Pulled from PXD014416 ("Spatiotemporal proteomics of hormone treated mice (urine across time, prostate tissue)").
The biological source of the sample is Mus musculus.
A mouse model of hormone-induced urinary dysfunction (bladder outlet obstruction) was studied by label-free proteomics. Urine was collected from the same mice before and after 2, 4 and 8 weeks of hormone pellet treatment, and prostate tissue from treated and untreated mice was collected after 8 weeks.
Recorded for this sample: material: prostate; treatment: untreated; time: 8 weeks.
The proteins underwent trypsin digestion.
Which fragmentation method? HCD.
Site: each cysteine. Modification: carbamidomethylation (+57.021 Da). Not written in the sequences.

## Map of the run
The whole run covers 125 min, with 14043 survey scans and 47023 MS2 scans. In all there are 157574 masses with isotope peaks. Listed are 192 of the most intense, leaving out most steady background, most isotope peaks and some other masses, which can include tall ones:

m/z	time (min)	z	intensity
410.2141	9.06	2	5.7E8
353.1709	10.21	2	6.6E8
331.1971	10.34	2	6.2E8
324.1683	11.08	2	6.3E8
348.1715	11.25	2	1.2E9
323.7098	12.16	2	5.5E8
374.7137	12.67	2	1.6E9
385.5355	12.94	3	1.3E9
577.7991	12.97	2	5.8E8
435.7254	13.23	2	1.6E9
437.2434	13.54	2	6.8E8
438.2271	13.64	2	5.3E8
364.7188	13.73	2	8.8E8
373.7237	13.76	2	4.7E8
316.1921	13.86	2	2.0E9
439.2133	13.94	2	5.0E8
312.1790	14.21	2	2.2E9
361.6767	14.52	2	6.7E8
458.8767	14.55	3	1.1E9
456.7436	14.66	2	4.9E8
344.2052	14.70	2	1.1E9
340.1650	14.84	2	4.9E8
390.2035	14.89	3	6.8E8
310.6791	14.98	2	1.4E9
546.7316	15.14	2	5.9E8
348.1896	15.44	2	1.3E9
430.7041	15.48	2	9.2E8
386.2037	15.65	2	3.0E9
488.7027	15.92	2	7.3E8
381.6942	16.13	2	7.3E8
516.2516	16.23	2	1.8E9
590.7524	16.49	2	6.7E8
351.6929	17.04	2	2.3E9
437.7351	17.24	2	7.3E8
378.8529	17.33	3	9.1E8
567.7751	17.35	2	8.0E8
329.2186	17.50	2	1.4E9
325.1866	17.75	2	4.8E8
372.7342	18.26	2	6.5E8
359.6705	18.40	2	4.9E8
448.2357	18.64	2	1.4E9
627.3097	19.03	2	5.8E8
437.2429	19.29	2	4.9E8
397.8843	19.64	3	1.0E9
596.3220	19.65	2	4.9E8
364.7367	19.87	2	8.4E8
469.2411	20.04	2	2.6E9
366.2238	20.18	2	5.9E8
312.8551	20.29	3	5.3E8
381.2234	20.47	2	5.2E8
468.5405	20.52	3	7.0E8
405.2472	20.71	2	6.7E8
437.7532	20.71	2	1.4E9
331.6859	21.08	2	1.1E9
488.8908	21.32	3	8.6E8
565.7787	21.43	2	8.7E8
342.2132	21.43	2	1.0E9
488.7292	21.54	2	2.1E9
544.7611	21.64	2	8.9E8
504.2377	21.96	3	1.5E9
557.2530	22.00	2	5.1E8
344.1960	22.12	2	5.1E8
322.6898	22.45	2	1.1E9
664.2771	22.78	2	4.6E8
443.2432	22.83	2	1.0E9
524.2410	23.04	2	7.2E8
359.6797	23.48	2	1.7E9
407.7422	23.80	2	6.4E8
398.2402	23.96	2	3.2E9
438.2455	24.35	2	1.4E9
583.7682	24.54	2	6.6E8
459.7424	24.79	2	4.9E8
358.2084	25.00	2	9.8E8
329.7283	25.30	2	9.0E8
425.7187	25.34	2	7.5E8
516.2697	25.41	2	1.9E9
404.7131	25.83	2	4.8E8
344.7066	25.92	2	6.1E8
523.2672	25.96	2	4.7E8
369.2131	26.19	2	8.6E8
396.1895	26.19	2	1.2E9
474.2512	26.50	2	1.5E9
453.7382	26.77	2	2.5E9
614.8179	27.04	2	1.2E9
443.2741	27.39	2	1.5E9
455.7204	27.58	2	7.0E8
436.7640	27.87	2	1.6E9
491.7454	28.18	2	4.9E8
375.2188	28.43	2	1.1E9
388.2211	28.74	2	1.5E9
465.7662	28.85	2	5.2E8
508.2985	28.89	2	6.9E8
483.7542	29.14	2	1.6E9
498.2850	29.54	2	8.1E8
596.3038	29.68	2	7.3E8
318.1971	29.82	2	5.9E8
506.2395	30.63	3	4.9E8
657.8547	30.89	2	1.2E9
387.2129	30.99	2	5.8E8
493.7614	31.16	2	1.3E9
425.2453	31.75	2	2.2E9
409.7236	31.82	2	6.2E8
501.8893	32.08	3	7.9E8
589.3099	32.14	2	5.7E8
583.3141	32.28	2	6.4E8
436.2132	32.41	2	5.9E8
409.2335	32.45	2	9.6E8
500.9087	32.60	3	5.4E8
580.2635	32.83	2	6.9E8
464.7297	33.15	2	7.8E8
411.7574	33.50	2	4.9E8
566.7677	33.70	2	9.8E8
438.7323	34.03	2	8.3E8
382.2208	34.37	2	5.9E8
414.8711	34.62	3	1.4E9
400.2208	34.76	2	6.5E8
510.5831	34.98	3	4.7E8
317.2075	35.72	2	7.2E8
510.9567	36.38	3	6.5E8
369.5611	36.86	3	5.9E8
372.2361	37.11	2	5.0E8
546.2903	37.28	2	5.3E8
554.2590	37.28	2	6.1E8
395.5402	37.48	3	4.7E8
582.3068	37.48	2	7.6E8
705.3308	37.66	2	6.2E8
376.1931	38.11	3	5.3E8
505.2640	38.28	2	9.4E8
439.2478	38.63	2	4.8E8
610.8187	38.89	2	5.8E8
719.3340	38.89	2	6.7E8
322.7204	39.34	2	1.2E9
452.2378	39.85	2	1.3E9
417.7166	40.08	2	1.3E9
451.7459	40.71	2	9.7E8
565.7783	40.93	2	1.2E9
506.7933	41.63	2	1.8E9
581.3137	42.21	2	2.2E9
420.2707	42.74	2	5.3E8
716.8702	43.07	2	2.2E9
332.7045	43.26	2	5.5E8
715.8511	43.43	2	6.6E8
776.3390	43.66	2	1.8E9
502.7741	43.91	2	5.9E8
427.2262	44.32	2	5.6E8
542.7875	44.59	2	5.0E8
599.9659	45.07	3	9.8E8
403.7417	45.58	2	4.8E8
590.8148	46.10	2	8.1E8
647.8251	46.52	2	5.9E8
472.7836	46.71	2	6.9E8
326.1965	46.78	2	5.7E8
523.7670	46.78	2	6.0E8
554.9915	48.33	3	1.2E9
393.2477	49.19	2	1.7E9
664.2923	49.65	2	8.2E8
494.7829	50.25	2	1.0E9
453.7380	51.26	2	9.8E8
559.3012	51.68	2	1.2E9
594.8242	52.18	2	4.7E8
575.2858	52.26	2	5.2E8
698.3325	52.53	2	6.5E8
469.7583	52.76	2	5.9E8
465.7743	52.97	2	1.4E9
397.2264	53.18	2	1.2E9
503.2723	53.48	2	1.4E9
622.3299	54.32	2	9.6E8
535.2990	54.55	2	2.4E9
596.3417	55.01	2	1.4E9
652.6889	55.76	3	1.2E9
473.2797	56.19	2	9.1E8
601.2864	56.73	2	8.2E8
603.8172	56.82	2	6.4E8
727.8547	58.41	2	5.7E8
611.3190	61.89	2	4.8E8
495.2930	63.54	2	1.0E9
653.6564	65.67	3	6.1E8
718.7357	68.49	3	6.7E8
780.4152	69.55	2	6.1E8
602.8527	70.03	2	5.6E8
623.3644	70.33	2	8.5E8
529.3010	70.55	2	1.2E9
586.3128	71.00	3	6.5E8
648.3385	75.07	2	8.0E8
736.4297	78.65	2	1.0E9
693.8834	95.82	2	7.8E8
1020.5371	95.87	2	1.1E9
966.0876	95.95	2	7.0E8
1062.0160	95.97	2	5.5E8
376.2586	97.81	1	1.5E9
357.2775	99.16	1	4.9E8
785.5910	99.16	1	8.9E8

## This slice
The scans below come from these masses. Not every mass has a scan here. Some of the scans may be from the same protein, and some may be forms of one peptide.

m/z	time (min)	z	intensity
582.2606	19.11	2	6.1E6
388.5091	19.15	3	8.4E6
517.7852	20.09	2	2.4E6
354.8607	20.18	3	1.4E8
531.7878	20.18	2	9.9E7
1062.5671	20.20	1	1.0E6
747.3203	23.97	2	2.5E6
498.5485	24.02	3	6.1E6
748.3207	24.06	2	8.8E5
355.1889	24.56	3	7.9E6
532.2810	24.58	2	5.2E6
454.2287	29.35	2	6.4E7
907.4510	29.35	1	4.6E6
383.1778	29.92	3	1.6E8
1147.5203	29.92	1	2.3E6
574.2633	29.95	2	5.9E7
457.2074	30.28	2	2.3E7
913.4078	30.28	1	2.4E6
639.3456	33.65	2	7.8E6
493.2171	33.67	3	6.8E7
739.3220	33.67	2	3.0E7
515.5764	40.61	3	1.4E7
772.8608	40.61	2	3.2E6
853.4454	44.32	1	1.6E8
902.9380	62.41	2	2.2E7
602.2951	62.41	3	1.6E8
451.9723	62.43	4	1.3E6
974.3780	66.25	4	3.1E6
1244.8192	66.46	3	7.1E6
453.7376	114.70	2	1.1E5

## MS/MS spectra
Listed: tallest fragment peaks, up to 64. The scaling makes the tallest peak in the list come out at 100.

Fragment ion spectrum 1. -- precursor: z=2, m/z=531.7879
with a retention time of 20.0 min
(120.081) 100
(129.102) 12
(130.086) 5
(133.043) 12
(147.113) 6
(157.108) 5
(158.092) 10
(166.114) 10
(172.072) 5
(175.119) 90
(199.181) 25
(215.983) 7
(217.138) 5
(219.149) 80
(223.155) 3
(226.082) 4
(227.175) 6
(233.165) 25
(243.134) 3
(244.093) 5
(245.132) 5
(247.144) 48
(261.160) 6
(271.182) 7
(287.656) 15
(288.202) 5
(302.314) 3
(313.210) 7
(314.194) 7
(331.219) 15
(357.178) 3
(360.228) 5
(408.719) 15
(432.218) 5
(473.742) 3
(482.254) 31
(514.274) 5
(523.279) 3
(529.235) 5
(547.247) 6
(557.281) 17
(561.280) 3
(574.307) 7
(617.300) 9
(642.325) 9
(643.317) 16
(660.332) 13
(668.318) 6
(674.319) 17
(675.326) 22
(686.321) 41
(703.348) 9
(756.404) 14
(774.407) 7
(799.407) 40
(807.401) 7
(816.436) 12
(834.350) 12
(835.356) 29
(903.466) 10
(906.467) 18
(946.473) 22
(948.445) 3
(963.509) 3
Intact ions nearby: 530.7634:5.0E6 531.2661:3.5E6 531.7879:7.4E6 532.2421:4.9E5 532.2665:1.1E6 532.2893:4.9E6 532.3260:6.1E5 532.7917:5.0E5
Peak labels: 175.119 -> y1, 331.219 -> y2, 574.307 -> y4, 287.656 -> y4^2+, 703.348 -> y5, 816.436 -> y6, 408.719 -> y6^2+, 963.509 -> y7, 482.254 -> y7^2+, 247.144 -> b2, 360.228 -> b3, 157.108 -> y1-18, 158.092 -> y1-17, 313.210 -> y2-18, 314.194 -> y2-17, 557.281 -> y4-17, 686.321 -> y5-17, 799.407 -> y6-17, 946.473 -> y7-17, 473.742 -> y7-17^2+, 219.149 -> a2, 523.279 -> precursor-17^2+, 226.082 -> internal EN-18, 233.165 -> internal FI-28, 243.134 -> internal IE, 244.093 -> internal EN, 261.160 -> internal FI, 357.178 -> internal IEN, 529.235 -> internal ENER, 120.081 -> imm. F
Candidates, best first:
  VFIENERR (confidence 99%)
From: Mucin-2 (Fcgbpl1, E9PVG8)
Another precursor seems to contribute: LLCGGGAAADR [z=2] - 227.175 -> b2, 432.218 -> y4, 617.300 -> y7, 674.319 -> y8, 834.350 -> y9

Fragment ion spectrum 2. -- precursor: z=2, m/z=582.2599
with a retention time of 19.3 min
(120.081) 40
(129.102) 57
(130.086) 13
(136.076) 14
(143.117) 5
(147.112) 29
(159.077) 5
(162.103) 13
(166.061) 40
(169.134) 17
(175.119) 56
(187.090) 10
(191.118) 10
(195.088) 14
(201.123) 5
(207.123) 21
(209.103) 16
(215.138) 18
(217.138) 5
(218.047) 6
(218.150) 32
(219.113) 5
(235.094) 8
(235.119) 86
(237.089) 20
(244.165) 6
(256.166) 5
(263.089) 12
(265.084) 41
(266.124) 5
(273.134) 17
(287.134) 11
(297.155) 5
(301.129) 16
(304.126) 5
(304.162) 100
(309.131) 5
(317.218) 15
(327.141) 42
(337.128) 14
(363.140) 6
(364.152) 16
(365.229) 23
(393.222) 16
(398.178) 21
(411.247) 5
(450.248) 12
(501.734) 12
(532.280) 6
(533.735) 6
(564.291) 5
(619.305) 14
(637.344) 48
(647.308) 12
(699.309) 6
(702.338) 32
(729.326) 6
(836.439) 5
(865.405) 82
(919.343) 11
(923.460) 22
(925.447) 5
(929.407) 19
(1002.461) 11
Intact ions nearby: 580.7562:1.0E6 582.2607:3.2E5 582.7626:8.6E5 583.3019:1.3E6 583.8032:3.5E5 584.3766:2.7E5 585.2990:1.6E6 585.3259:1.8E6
Peak labels: 175.119 -> y1, 304.162 -> y2, 619.305 -> y5, 929.407 -> y7, 533.735 -> y8^2+, 235.119 -> b2, 398.178 -> b3, 287.134 -> y2-17, 702.338 -> y6-64, 865.405 -> y7-64, 1002.461 -> y8-64, 501.734 -> y8-64^2+, 207.123 -> a2, 136.076 -> imm. Y
Candidates, best first:
  PHYM[Oxidation]SLDER (confidence 99%)
From: Mucin-2 (Fcgbpl1, E9PVG8)

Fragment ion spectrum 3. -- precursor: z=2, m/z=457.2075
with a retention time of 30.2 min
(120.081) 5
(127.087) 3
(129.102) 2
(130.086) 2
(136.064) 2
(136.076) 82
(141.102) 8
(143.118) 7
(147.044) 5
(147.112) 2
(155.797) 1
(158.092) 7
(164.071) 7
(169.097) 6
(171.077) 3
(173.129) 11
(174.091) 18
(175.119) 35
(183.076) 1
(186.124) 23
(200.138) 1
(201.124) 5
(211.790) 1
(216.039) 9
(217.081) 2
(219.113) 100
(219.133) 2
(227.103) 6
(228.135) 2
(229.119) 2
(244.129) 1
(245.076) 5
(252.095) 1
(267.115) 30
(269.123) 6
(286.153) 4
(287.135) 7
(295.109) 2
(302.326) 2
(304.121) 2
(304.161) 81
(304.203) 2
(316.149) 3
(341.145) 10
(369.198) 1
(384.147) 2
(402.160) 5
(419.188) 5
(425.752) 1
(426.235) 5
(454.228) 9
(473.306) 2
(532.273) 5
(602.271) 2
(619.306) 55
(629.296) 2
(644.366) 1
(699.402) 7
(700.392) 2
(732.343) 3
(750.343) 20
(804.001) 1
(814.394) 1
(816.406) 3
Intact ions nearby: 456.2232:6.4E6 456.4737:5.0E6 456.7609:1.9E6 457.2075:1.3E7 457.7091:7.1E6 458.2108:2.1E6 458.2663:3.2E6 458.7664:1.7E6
Relative to scan 2, the neutral mass is about 250.10 Da lighter. Shared peaks include scan 2's y1, y2 and y5.
Peak labels: 175.119 -> y1, 304.161 -> y2, 419.188 -> y3, 532.273 -> y4, 619.306 -> y5, 750.343 -> y6, 295.109 -> b2, 158.092 -> y1-17, 286.153 -> y2-18, 287.135 -> y2-17, 402.160 -> y3-17, 267.115 -> a2, 173.129 -> internal SL-28, 201.124 -> internal SL, 217.081 -> internal DE-28, 229.119 -> internal LD, 245.076 -> internal DE, 316.149 -> internal SLD, 136.076 -> imm. Y
Candidates, best first:
  YMSLDER (confidence 99%)
From: Mucin-2 (Fcgbpl1, E9PVG8)

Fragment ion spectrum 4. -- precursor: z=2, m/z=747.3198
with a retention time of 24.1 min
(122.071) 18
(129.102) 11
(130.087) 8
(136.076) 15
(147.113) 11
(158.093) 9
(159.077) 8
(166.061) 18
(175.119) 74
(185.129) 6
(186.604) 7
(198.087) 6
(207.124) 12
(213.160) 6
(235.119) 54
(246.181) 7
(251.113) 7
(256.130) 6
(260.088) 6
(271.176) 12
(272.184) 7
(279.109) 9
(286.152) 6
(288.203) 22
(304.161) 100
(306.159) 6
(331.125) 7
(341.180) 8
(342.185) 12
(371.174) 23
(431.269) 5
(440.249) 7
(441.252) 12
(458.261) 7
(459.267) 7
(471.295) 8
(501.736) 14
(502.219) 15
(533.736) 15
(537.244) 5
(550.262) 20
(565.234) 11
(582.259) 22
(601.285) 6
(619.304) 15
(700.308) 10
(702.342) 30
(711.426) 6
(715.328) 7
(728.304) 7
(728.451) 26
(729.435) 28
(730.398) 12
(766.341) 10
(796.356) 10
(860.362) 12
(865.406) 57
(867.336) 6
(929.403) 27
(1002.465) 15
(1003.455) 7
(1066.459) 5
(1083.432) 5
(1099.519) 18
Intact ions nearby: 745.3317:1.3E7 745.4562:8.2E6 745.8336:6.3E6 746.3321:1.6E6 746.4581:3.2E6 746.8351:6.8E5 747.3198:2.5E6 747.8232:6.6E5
Against scan 2, this peptide measures about 330.12 Da heavier. Shared peaks include that scan's y1, y2, y5, y7 and y8^2+. Moved by the same mass: scan 2's b2 to 565.234 (b6 here), b3 to 728.304 (b7 here).
Peak labels: 175.119 -> y1, 304.161 -> y2, 619.304 -> y5, 766.341 -> y6, 929.403 -> y7, 1066.459 -> y8, 533.736 -> y8^2+, 582.259 -> y9^2+, 159.077 -> b2, 331.125 -> b4, 565.234 -> b6, 728.304 -> b7, 158.093 -> y1-17, 286.152 -> y2-18, 702.342 -> y6-64, 865.406 -> y7-64, 1002.465 -> y8-64, 501.736 -> y8-64^2+, 1099.519 -> y9-64, 550.262 -> y9-64^2+, 198.087 -> b3-18, 537.244 -> a6, 700.308 -> a7, 260.088 -> internal SGD, 136.076 -> imm. Y
Candidates, best first:
  ASGDPHYM[Oxidation]SLDER (confidence 99%)
From: Mucin-2 (Fcgbpl1, E9PVG8)

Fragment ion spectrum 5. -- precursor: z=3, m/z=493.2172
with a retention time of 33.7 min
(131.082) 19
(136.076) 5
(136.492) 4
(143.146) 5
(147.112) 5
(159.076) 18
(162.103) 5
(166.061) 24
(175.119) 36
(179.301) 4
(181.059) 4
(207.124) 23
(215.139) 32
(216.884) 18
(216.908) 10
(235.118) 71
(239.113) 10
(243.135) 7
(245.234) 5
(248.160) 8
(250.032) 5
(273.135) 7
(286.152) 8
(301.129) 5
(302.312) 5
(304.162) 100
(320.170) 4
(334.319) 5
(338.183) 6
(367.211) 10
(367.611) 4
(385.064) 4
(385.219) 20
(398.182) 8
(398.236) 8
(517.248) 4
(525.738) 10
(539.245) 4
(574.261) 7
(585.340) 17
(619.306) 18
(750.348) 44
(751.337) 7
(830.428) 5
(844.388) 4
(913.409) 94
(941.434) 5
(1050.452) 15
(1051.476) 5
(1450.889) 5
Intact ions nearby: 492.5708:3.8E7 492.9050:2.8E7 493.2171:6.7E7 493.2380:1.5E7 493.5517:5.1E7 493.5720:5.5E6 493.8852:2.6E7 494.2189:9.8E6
Compared with scan 4, the neutral mass is about 16.00 Da lighter. The peaks in common include that scan's b2, y1, y2 and y5. Moved by the same mass, divided by the ion's charge: scan 4's y6 to 750.348, y7 to 913.409, y8^2+ to 525.738, y9^2+ to 574.261.
Peak labels: 175.119 -> y1, 304.162 -> y2, 619.306 -> y5, 750.348 -> y6, 913.409 -> y7, 525.738 -> y8^2+, 574.261 -> y9^2+, 159.076 -> b2, 286.152 -> y2-18, 131.082 -> a2, 207.124 -> internal PH-28, 235.118 -> internal PH, 273.135 -> internal HY-28, 301.129 -> internal HY, 398.182 -> internal PHY, 136.076 -> imm. Y
Candidates, best first:
  ASGDPHYMSLDER (confidence 99%)
From: Mucin-2 (Fcgbpl1, E9PVG8)

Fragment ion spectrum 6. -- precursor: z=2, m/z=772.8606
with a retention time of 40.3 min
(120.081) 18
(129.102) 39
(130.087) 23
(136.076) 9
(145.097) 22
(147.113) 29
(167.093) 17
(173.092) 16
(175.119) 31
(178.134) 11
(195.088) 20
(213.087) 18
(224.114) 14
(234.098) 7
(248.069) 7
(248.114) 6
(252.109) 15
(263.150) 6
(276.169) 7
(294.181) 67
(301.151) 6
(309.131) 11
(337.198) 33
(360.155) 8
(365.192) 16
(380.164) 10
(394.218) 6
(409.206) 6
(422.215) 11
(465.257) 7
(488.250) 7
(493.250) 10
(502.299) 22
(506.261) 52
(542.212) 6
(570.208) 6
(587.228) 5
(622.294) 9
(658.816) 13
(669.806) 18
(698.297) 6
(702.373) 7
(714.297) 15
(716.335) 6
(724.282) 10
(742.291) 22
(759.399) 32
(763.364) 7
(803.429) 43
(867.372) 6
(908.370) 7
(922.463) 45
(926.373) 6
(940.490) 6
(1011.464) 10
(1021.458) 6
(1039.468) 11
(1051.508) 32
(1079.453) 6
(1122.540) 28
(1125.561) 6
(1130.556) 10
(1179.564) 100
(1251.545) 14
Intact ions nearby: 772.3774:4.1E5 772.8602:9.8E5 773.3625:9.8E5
Peak labels: 147.113 -> y1, 294.181 -> y2, 409.206 -> y3, 506.261 -> y4, 803.429 -> y7, 940.490 -> y8, 1125.561 -> y10, 173.092 -> b2, 742.291 -> b7, 926.373 -> b9, 1039.468 -> b10, 1251.545 -> b12, 129.102 -> y1-18, 130.087 -> y1-17, 276.169 -> y2-18, 488.250 -> y4-18, 922.463 -> y8-18, 1051.508 -> y9-17, 587.228 -> b6-18, 724.282 -> b7-18, 908.370 -> b9-18, 1021.458 -> b10-18, 145.097 -> a2, 714.297 -> a7, 1011.464 -> a10, 213.087 -> internal PD, 248.069 -> internal SC, 360.155 -> internal PDF, 120.081 -> imm. F
Candidates, best first:
  TASCGQHPSLPDFK (confidence 99%)
From: Mucin-2 (Fcgbpl1, E9PVG8)

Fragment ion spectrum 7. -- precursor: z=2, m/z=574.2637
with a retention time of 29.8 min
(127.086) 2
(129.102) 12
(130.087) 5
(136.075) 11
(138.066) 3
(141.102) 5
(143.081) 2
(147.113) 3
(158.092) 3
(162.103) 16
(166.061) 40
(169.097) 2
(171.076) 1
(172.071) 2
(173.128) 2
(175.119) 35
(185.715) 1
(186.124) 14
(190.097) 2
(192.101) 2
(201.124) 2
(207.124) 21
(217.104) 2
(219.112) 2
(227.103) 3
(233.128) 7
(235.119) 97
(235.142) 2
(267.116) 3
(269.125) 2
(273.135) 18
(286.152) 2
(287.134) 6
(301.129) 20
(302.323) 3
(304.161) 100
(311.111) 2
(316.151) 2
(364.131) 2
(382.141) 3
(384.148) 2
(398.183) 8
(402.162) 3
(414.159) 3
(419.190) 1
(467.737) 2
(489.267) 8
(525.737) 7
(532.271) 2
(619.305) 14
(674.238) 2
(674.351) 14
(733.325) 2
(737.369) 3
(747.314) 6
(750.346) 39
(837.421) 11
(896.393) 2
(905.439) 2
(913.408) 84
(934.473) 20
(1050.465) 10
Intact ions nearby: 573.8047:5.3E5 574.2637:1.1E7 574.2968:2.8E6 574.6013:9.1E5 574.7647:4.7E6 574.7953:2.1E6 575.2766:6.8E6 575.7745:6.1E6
Compared with scan 2, this peptide measures about 15.99 Da lighter. Recurring here: that scan's b2, b3, y1, y2 and y5. Moved by the same mass, divided by the ion's charge: that scan's y7 to 913.408, y8^2+ to 525.737.
Peak labels: 175.119 -> y1, 304.161 -> y2, 419.190 -> y3, 532.271 -> y4, 619.305 -> y5, 750.346 -> y6, 913.408 -> y7, 1050.465 -> y8, 525.737 -> y8^2+, 235.119 -> b2, 398.183 -> b3, 158.092 -> y1-17, 286.152 -> y2-18, 287.134 -> y2-17, 402.162 -> y3-17, 733.325 -> y6-17, 207.124 -> a2, 173.128 -> internal SL-28, 201.124 -> internal SL, 273.135 -> internal HY-28, 301.129 -> internal HY, 316.151 -> internal SLD, 364.131 -> internal YMS-18, 382.141 -> internal YMS, 136.075 -> imm. Y
Candidates, best first:
  PHYMSLDER (confidence 99%)
From: Mucin-2 (Fcgbpl1, E9PVG8)

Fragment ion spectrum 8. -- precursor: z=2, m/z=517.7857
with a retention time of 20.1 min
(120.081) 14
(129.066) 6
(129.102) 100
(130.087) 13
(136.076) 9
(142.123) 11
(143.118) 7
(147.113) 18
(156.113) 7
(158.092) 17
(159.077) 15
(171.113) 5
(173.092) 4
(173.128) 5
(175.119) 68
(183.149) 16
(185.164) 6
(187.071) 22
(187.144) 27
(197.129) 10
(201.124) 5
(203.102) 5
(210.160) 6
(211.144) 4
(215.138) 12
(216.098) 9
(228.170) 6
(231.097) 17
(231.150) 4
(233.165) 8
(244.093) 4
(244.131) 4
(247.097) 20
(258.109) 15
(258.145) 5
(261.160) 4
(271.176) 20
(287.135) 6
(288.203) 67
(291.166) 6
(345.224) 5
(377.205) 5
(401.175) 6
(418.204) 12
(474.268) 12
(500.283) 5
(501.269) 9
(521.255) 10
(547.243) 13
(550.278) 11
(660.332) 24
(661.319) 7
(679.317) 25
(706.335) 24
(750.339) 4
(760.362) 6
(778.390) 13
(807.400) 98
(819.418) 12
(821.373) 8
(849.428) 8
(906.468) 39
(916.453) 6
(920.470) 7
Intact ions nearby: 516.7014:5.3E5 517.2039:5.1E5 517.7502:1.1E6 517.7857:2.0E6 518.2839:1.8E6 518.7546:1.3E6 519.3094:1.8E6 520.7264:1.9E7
Peak labels: 175.119 -> y1, 418.204 -> y3, 547.243 -> y4, 660.332 -> y5, 807.400 -> y6, 906.468 -> y7, 228.170 -> b2, 158.092 -> y1-17, 287.135 -> y2-17, 401.175 -> y3-17, 210.160 -> b2-18, 211.144 -> b2-17, 120.081 -> imm. F
Candidates, best first:
  KVFIENER (confidence 99%)
From: Mucin-2 (Fcgbpl1, E9PVG8)

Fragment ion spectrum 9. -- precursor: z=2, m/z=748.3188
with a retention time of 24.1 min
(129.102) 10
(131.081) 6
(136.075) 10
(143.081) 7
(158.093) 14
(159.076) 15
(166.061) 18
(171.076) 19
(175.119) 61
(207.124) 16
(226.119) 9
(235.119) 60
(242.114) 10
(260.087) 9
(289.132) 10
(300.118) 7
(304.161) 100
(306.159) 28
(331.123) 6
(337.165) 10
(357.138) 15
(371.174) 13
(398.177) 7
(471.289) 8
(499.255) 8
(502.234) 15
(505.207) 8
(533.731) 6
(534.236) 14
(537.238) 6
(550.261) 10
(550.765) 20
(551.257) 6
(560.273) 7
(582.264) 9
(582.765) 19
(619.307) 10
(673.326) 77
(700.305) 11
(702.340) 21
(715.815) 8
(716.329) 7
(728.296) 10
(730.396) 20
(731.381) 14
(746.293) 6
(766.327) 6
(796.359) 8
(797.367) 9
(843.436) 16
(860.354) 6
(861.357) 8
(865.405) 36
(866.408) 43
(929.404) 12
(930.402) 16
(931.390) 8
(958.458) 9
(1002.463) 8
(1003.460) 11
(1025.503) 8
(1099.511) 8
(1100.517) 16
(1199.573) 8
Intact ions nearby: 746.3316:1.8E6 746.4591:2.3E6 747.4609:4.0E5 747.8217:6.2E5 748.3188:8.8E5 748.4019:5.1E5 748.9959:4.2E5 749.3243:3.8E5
Peak labels: 175.119 -> y1, 304.161 -> y2, 619.307 -> y5, 766.327 -> y6, 929.404 -> y7, 533.731 -> y8^2+, 582.264 -> y9^2+, 159.076 -> b2, 331.123 -> b4, 728.296 -> b7, 158.093 -> y1-17, 702.340 -> y6-64, 865.405 -> y7-64, 1002.463 -> y8-64, 1099.511 -> y9-64, 550.261 -> y9-64^2+, 131.081 -> a2, 700.305 -> a7, 260.087 -> internal SGD, 357.138 -> internal SGDP, 136.075 -> imm. Y, 534.236 -> y8^2+ iso1, 550.765 -> y9-64^2+ iso1, 582.765 -> y9^2+ iso1, 866.408 -> y7-64 iso1, 930.402 -> y7 iso1, 1003.460 -> y8-64 iso1, 1100.517 -> y9-64 iso1
Candidates, best first:
  ASGDPHYM[Oxidation]SLDER via the M+2 peak (confidence 99%)
From: Mucin-2 (Fcgbpl1, E9PVG8)

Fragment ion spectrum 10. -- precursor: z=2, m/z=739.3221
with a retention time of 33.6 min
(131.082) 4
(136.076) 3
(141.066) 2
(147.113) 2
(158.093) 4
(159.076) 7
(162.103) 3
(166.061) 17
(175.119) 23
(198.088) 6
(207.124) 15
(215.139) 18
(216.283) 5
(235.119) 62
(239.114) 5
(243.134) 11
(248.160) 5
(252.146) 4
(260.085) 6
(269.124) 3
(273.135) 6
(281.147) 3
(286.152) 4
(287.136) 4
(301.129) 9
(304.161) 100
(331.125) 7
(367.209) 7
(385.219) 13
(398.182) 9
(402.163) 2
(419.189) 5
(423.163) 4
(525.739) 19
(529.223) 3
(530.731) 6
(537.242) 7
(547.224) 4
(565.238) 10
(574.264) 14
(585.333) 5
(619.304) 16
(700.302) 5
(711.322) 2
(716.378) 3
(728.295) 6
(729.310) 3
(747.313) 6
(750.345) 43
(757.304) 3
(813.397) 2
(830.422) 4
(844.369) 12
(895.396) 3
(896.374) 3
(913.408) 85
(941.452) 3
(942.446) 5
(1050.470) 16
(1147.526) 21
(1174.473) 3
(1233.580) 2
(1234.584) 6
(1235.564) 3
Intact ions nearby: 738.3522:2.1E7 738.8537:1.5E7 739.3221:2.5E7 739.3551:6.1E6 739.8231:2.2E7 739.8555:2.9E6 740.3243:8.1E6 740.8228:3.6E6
Same neutral mass as scan 5, at another charge and at about the same time. Shared peaks include that scan's b2, y1, y2, y5, y6, y7, y8^2+ and y9^2+.
Peak labels: 175.119 -> y1, 304.161 -> y2, 419.189 -> y3, 619.304 -> y5, 750.345 -> y6, 913.408 -> y7, 1050.470 -> y8, 525.739 -> y8^2+, 1147.526 -> y9, 574.264 -> y9^2+, 159.076 -> b2, 331.125 -> b4, 565.238 -> b6, 728.295 -> b7, 1174.473 -> b11, 158.093 -> y1-17, 286.152 -> y2-18, 287.136 -> y2-17, 402.163 -> y3-17, 895.396 -> y7-18, 896.374 -> y7-17, 141.066 -> b2-18, 198.088 -> b3-18, 547.224 -> b6-18, 131.082 -> a2, 537.242 -> a6, 700.302 -> a7, 207.124 -> internal PH-28, 235.119 -> internal PH, 273.135 -> internal HY-28, 301.129 -> internal HY, 398.182 -> internal PHY, 529.223 -> internal PHYM, 136.076 -> imm. Y
Candidates, best first:
  ASGDPHYMSLDER (confidence 99%)
From: Mucin-2 (Fcgbpl1, E9PVG8)
Another precursor seems to contribute: LESGMQNMSIHTK [z=2] - 147.113 -> y1, 243.134 -> b2, 248.160 -> y2, 385.219 -> y3, 585.333 -> y5, 716.378 -> y6, 830.422 -> y7, 1233.580 -> y11

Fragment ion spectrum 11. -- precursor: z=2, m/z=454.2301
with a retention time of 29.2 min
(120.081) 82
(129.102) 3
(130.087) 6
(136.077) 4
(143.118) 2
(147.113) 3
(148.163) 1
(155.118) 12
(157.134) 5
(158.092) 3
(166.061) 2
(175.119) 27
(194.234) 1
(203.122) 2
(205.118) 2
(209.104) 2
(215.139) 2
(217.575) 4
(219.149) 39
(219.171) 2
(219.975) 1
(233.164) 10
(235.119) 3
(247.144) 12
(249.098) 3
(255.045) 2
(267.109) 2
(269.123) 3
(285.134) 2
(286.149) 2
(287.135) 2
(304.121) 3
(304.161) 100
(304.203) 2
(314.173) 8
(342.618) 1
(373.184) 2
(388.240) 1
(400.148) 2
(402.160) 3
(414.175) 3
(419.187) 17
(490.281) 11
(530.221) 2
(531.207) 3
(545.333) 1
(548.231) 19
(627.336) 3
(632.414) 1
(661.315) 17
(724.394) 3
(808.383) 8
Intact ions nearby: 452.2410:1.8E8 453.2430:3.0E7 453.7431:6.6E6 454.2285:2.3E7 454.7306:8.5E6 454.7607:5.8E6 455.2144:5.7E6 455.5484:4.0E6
Against scan 1, the neutral mass is about 155.12 Da lighter. Shared peaks include scan 1's b2 and y1. Shifted by that mass: that scan's y4 to 419.187 (y3 here), y5 to 548.231 (y4 here), y6 to 661.315 (y5 here), y7 to 808.383 (y6 here).
Peak labels: 175.119 -> y1, 304.161 -> y2, 419.187 -> y3, 548.231 -> y4, 661.315 -> y5, 808.383 -> y6, 247.144 -> b2, 158.092 -> y1-17, 286.149 -> y2-18, 287.135 -> y2-17, 402.160 -> y3-17, 530.221 -> y4-18, 531.207 -> y4-17, 219.149 -> a2, 120.081 -> imm. F
Candidates, best first:
  VFIEN[Deamidated]ER (confidence 99%)
From: Mucin-2 (Fcgbpl1, E9PVG8)

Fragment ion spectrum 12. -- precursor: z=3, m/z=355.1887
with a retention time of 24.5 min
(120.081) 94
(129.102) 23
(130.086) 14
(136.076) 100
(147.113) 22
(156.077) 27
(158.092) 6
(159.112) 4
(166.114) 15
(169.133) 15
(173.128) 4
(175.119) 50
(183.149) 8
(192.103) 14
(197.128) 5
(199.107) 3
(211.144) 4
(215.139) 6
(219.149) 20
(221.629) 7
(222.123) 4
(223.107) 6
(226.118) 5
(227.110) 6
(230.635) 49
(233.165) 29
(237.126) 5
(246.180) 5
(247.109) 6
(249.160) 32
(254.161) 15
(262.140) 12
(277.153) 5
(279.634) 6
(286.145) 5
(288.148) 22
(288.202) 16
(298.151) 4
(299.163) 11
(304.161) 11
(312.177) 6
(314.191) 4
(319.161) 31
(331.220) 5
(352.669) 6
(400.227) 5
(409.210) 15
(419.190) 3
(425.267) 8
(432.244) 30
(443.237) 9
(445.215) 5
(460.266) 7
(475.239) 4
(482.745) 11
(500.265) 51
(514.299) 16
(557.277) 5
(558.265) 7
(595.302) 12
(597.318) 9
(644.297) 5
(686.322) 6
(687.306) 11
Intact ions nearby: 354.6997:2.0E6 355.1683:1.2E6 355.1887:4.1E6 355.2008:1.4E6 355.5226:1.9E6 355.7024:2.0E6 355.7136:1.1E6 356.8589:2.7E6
Against scan 1, this peptide measures about 0.98 Da heavier. Recurring here: that scan's y1 and y2. Shifted by that mass, divided by the ion's charge: scan 1's y4^2+ to 288.148, y6^2+ to 409.210, y7^2+ to 482.745.
Peak labels: 175.119 -> y1, 331.220 -> y2, 166.114 -> y2^2+, 460.266 -> y3, 230.635 -> y3^2+, 288.148 -> y4^2+, 352.669 -> y5^2+, 409.210 -> y6^2+, 482.745 -> y7^2+, 158.092 -> y1-17, 314.191 -> y2-17, 443.237 -> y3-17, 221.629 -> y3-18^2+, 222.123 -> y3-17^2+, 557.277 -> y4-18, 558.265 -> y4-17, 279.634 -> y4-17^2+, 686.322 -> y5-18, 687.306 -> y5-17, 219.149 -> a2, 120.081 -> imm. F
Candidates, best first:
  VFIEN[Deamidated]ERR (confidence 99%)
From: Mucin-2 (Fcgbpl1, E9PVG8)

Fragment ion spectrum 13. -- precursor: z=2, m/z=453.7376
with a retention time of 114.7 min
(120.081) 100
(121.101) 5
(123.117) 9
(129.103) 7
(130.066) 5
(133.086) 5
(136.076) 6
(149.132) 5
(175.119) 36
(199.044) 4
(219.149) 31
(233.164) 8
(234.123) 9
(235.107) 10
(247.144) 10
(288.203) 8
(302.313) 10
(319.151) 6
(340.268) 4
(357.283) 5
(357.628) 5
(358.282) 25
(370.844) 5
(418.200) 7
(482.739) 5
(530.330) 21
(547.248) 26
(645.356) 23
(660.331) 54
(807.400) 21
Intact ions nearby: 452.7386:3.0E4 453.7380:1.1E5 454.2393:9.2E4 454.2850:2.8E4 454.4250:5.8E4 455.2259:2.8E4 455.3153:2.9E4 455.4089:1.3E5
Compared with scan 11, the neutral mass is about 0.99 Da lighter. The peaks in common include that scan's b2 and y1. Shifted by that mass: that scan's y3 to 418.200, y4 to 547.248, y5 to 660.331, y6 to 807.400.
Peak labels: 175.119 -> y1, 418.200 -> y3, 547.248 -> y4, 660.331 -> y5, 807.400 -> y6, 247.144 -> b2, 219.149 -> a2, 120.081 -> imm. F
Candidates, best first:
  VFIENER (confidence 99%)
From: Mucin-2 (Fcgbpl1, E9PVG8)

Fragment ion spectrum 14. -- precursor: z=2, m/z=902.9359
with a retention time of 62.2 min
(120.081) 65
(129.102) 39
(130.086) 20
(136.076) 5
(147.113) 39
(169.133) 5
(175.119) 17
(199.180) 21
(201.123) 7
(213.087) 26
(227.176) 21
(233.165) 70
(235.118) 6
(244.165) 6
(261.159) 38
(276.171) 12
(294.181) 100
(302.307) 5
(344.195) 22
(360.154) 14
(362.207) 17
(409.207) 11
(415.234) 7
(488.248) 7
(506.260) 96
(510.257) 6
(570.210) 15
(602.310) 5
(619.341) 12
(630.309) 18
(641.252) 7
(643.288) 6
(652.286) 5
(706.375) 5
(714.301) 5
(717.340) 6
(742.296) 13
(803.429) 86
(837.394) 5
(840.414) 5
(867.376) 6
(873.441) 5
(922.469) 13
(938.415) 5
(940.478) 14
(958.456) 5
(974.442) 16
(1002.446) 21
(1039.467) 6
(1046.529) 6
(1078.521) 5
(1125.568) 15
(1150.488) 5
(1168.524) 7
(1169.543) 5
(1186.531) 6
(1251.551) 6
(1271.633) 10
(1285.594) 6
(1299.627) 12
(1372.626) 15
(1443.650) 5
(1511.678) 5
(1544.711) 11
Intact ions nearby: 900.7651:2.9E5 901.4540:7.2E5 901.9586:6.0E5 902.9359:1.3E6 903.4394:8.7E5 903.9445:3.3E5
Against scan 6, this peptide measures about 260.15 Da heavier. Shared peaks include scan 6's y1, y2, y3, y4, y7, y8 and y10. Moved by the same mass: scan 6's b7 to 1002.446 (b9 here), b9 to 1186.531 (b11 here), b12 to 1511.678 (b14 here).
Peak labels: 147.113 -> y1, 294.181 -> y2, 409.207 -> y3, 506.260 -> y4, 619.341 -> y5, 706.375 -> y6, 803.429 -> y7, 940.478 -> y8, 1125.568 -> y10, 1285.594 -> y11, 1372.626 -> y12, 1544.711 -> y14, 261.159 -> b2, 362.207 -> b3, 1002.446 -> b9, 1186.531 -> b11, 1511.678 -> b14, 129.102 -> y1-18, 130.086 -> y1-17, 276.171 -> y2-18, 488.248 -> y4-18, 602.310 -> y5-17, 922.469 -> y8-18, 837.394 -> y15-18^2+, 344.195 -> b3-18, 415.234 -> b4-18, 1168.524 -> b11-18, 233.165 -> a2, 974.442 -> a9, 201.123 -> internal SL, 213.087 -> internal PD, 235.118 -> internal HP, 360.154 -> internal PDF, 510.257 -> internal PSLPD, 120.081 -> imm. F
Candidates, best first:
  LFTASCGQHPSLPDFK (confidence 99%)
From: Mucin-2 (Fcgbpl1, E9PVG8)

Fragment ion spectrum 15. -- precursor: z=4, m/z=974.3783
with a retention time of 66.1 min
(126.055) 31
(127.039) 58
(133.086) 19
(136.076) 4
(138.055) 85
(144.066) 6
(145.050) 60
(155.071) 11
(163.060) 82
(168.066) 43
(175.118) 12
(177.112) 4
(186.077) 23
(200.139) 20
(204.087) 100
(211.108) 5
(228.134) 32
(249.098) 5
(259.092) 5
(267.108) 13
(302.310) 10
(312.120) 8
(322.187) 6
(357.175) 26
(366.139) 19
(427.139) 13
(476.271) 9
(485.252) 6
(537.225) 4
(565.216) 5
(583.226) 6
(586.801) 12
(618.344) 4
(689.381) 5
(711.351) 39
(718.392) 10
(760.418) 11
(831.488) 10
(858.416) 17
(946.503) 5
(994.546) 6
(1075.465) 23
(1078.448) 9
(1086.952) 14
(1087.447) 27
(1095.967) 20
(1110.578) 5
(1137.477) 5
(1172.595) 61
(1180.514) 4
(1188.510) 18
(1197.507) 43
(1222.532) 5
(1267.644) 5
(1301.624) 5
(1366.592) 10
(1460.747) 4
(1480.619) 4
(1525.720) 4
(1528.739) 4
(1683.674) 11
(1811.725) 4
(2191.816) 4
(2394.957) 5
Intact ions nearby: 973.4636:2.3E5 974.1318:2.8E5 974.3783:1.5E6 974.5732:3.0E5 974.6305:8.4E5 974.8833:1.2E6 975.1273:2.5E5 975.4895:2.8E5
Peak labels: 175.118 -> y1, 322.187 -> y2, 485.252 -> y3, 711.351 -> y5, 858.416 -> y6, 1075.465 -> y8, 1222.532 -> y9, 1366.592 -> y11, 1480.619 -> y12, 267.108 -> b2, 427.139 -> b3, 583.226 -> b5, 249.098 -> b2-18, 565.216 -> b5-18, 138.055 -> ox HexNAc fragment, 144.066 -> ox HexNAc fragment, 168.066 -> ox HexNAc-2H2O, 186.077 -> ox HexNAc-H2O, 204.087 -> ox HexNAc, 366.139 -> ox HexHexNAc, 1095.967 -> Y0^2+, 1197.507 -> Y1^2+, 200.139 -> internal VQ-28, 228.134 -> internal VQ, 136.076 -> imm. Y
Candidates, best first:
  EHCGVQN[Glycan:HexNAc2Hex8]GSFGCFPEYFR via the M+1 peak (confidence 90%)
From: Mucin-2 (Fcgbpl1, E9PVG8)

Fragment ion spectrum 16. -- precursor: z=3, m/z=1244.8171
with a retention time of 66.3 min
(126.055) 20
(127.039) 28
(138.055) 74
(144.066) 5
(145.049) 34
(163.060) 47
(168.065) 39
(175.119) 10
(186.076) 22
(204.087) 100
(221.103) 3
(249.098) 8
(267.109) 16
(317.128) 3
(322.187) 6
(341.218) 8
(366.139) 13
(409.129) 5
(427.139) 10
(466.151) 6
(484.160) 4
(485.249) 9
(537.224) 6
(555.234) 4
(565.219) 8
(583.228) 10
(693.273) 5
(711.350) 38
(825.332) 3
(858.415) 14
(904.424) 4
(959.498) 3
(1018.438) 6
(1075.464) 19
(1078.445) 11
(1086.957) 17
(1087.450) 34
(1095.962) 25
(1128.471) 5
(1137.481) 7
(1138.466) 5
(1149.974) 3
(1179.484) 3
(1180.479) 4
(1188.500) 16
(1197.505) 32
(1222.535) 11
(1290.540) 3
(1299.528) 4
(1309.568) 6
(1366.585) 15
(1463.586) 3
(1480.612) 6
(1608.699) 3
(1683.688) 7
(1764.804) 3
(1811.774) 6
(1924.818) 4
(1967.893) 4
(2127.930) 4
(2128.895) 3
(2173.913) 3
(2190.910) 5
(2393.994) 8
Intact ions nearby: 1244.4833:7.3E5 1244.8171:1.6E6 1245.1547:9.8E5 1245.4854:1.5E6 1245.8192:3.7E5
Peak labels: 175.119 -> y1, 322.187 -> y2, 485.249 -> y3, 711.350 -> y5, 858.415 -> y6, 1018.438 -> y7, 1075.464 -> y8, 1222.535 -> y9, 1309.568 -> y10, 1366.585 -> y11, 1608.699 -> y13, 1924.818 -> y16, 267.109 -> b2, 427.139 -> b3, 484.160 -> b4, 583.228 -> b5, 825.332 -> b7, 249.098 -> b2-18, 409.129 -> b3-18, 466.151 -> b4-18, 565.219 -> b5-18, 693.273 -> b6-18, 555.234 -> a5, 138.055 -> ox HexNAc fragment, 144.066 -> ox HexNAc fragment, 168.065 -> ox HexNAc-2H2O, 186.076 -> ox HexNAc-H2O, 204.087 -> ox HexNAc, 366.139 -> ox HexHexNAc, 1095.962 -> Y0^2+, 1197.505 -> Y1^2+, 2190.910 -> Y0, 2393.994 -> Y1, 317.128 -> internal CGV
Candidates, best first:
  EHCGVQN[Glycan:HexNAc2Hex7]GSFGCFPEYFR via the M+1 peak (confidence 90%)
From: Mucin-2 (Fcgbpl1, E9PVG8)

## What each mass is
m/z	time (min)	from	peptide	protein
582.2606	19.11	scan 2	PHYM[Oxidation]SLDER	Fcgbpl1
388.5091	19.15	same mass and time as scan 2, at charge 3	PHYM[Oxidation]SLDER	Fcgbpl1
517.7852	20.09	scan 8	KVFIENER	Fcgbpl1
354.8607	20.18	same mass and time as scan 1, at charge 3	VFIENERR	Fcgbpl1
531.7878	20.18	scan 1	VFIENERR	Fcgbpl1
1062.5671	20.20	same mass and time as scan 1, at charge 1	VFIENERR	Fcgbpl1
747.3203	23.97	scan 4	ASGDPHYM[Oxidation]SLDER	Fcgbpl1
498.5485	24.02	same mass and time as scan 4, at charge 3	ASGDPHYM[Oxidation]SLDER	Fcgbpl1
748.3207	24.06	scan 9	ASGDPHYM[Oxidation]SLDER via the M+2 peak	Fcgbpl1
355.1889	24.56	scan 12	VFIEN[Deamidated]ERR	Fcgbpl1
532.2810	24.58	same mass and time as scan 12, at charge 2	VFIEN[Deamidated]ERR	Fcgbpl1
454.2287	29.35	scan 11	VFIEN[Deamidated]ER	Fcgbpl1
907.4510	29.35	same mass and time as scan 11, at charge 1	VFIEN[Deamidated]ER	Fcgbpl1
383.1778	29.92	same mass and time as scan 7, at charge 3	PHYMSLDER	Fcgbpl1
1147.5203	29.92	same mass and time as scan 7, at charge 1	PHYMSLDER	Fcgbpl1
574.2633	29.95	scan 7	PHYMSLDER	Fcgbpl1
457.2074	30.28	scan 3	YMSLDER	Fcgbpl1
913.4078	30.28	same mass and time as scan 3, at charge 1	YMSLDER	Fcgbpl1
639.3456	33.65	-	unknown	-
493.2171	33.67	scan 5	ASGDPHYMSLDER	Fcgbpl1
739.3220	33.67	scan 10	ASGDPHYMSLDER	Fcgbpl1
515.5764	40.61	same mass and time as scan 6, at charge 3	TASCGQHPSLPDFK	Fcgbpl1
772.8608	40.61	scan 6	TASCGQHPSLPDFK	Fcgbpl1
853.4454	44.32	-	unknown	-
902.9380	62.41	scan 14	LFTASCGQHPSLPDFK	Fcgbpl1
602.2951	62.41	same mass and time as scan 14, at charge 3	LFTASCGQHPSLPDFK	Fcgbpl1
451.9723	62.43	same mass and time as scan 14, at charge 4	LFTASCGQHPSLPDFK	Fcgbpl1
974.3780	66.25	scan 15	EHCGVQN[Glycan:HexNAc2Hex8]GSFGCFPEYFR via the M+1 peak	Fcgbpl1
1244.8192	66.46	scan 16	EHCGVQN[Glycan:HexNAc2Hex7]GSFGCFPEYFR via the M+1 peak	Fcgbpl1
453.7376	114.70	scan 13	VFIENER	Fcgbpl1

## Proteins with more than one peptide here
- Scans 1, 2, 3, 4, 5, 6, 7, 8, 9, 10, 11, 12, 13, 14, 15 and 16: 9 peptides of Mucin-2 (Fcgbpl1, E9PVG8). These scans cover residues 429-446, 450-462 and 473-496 of its 2581 residues.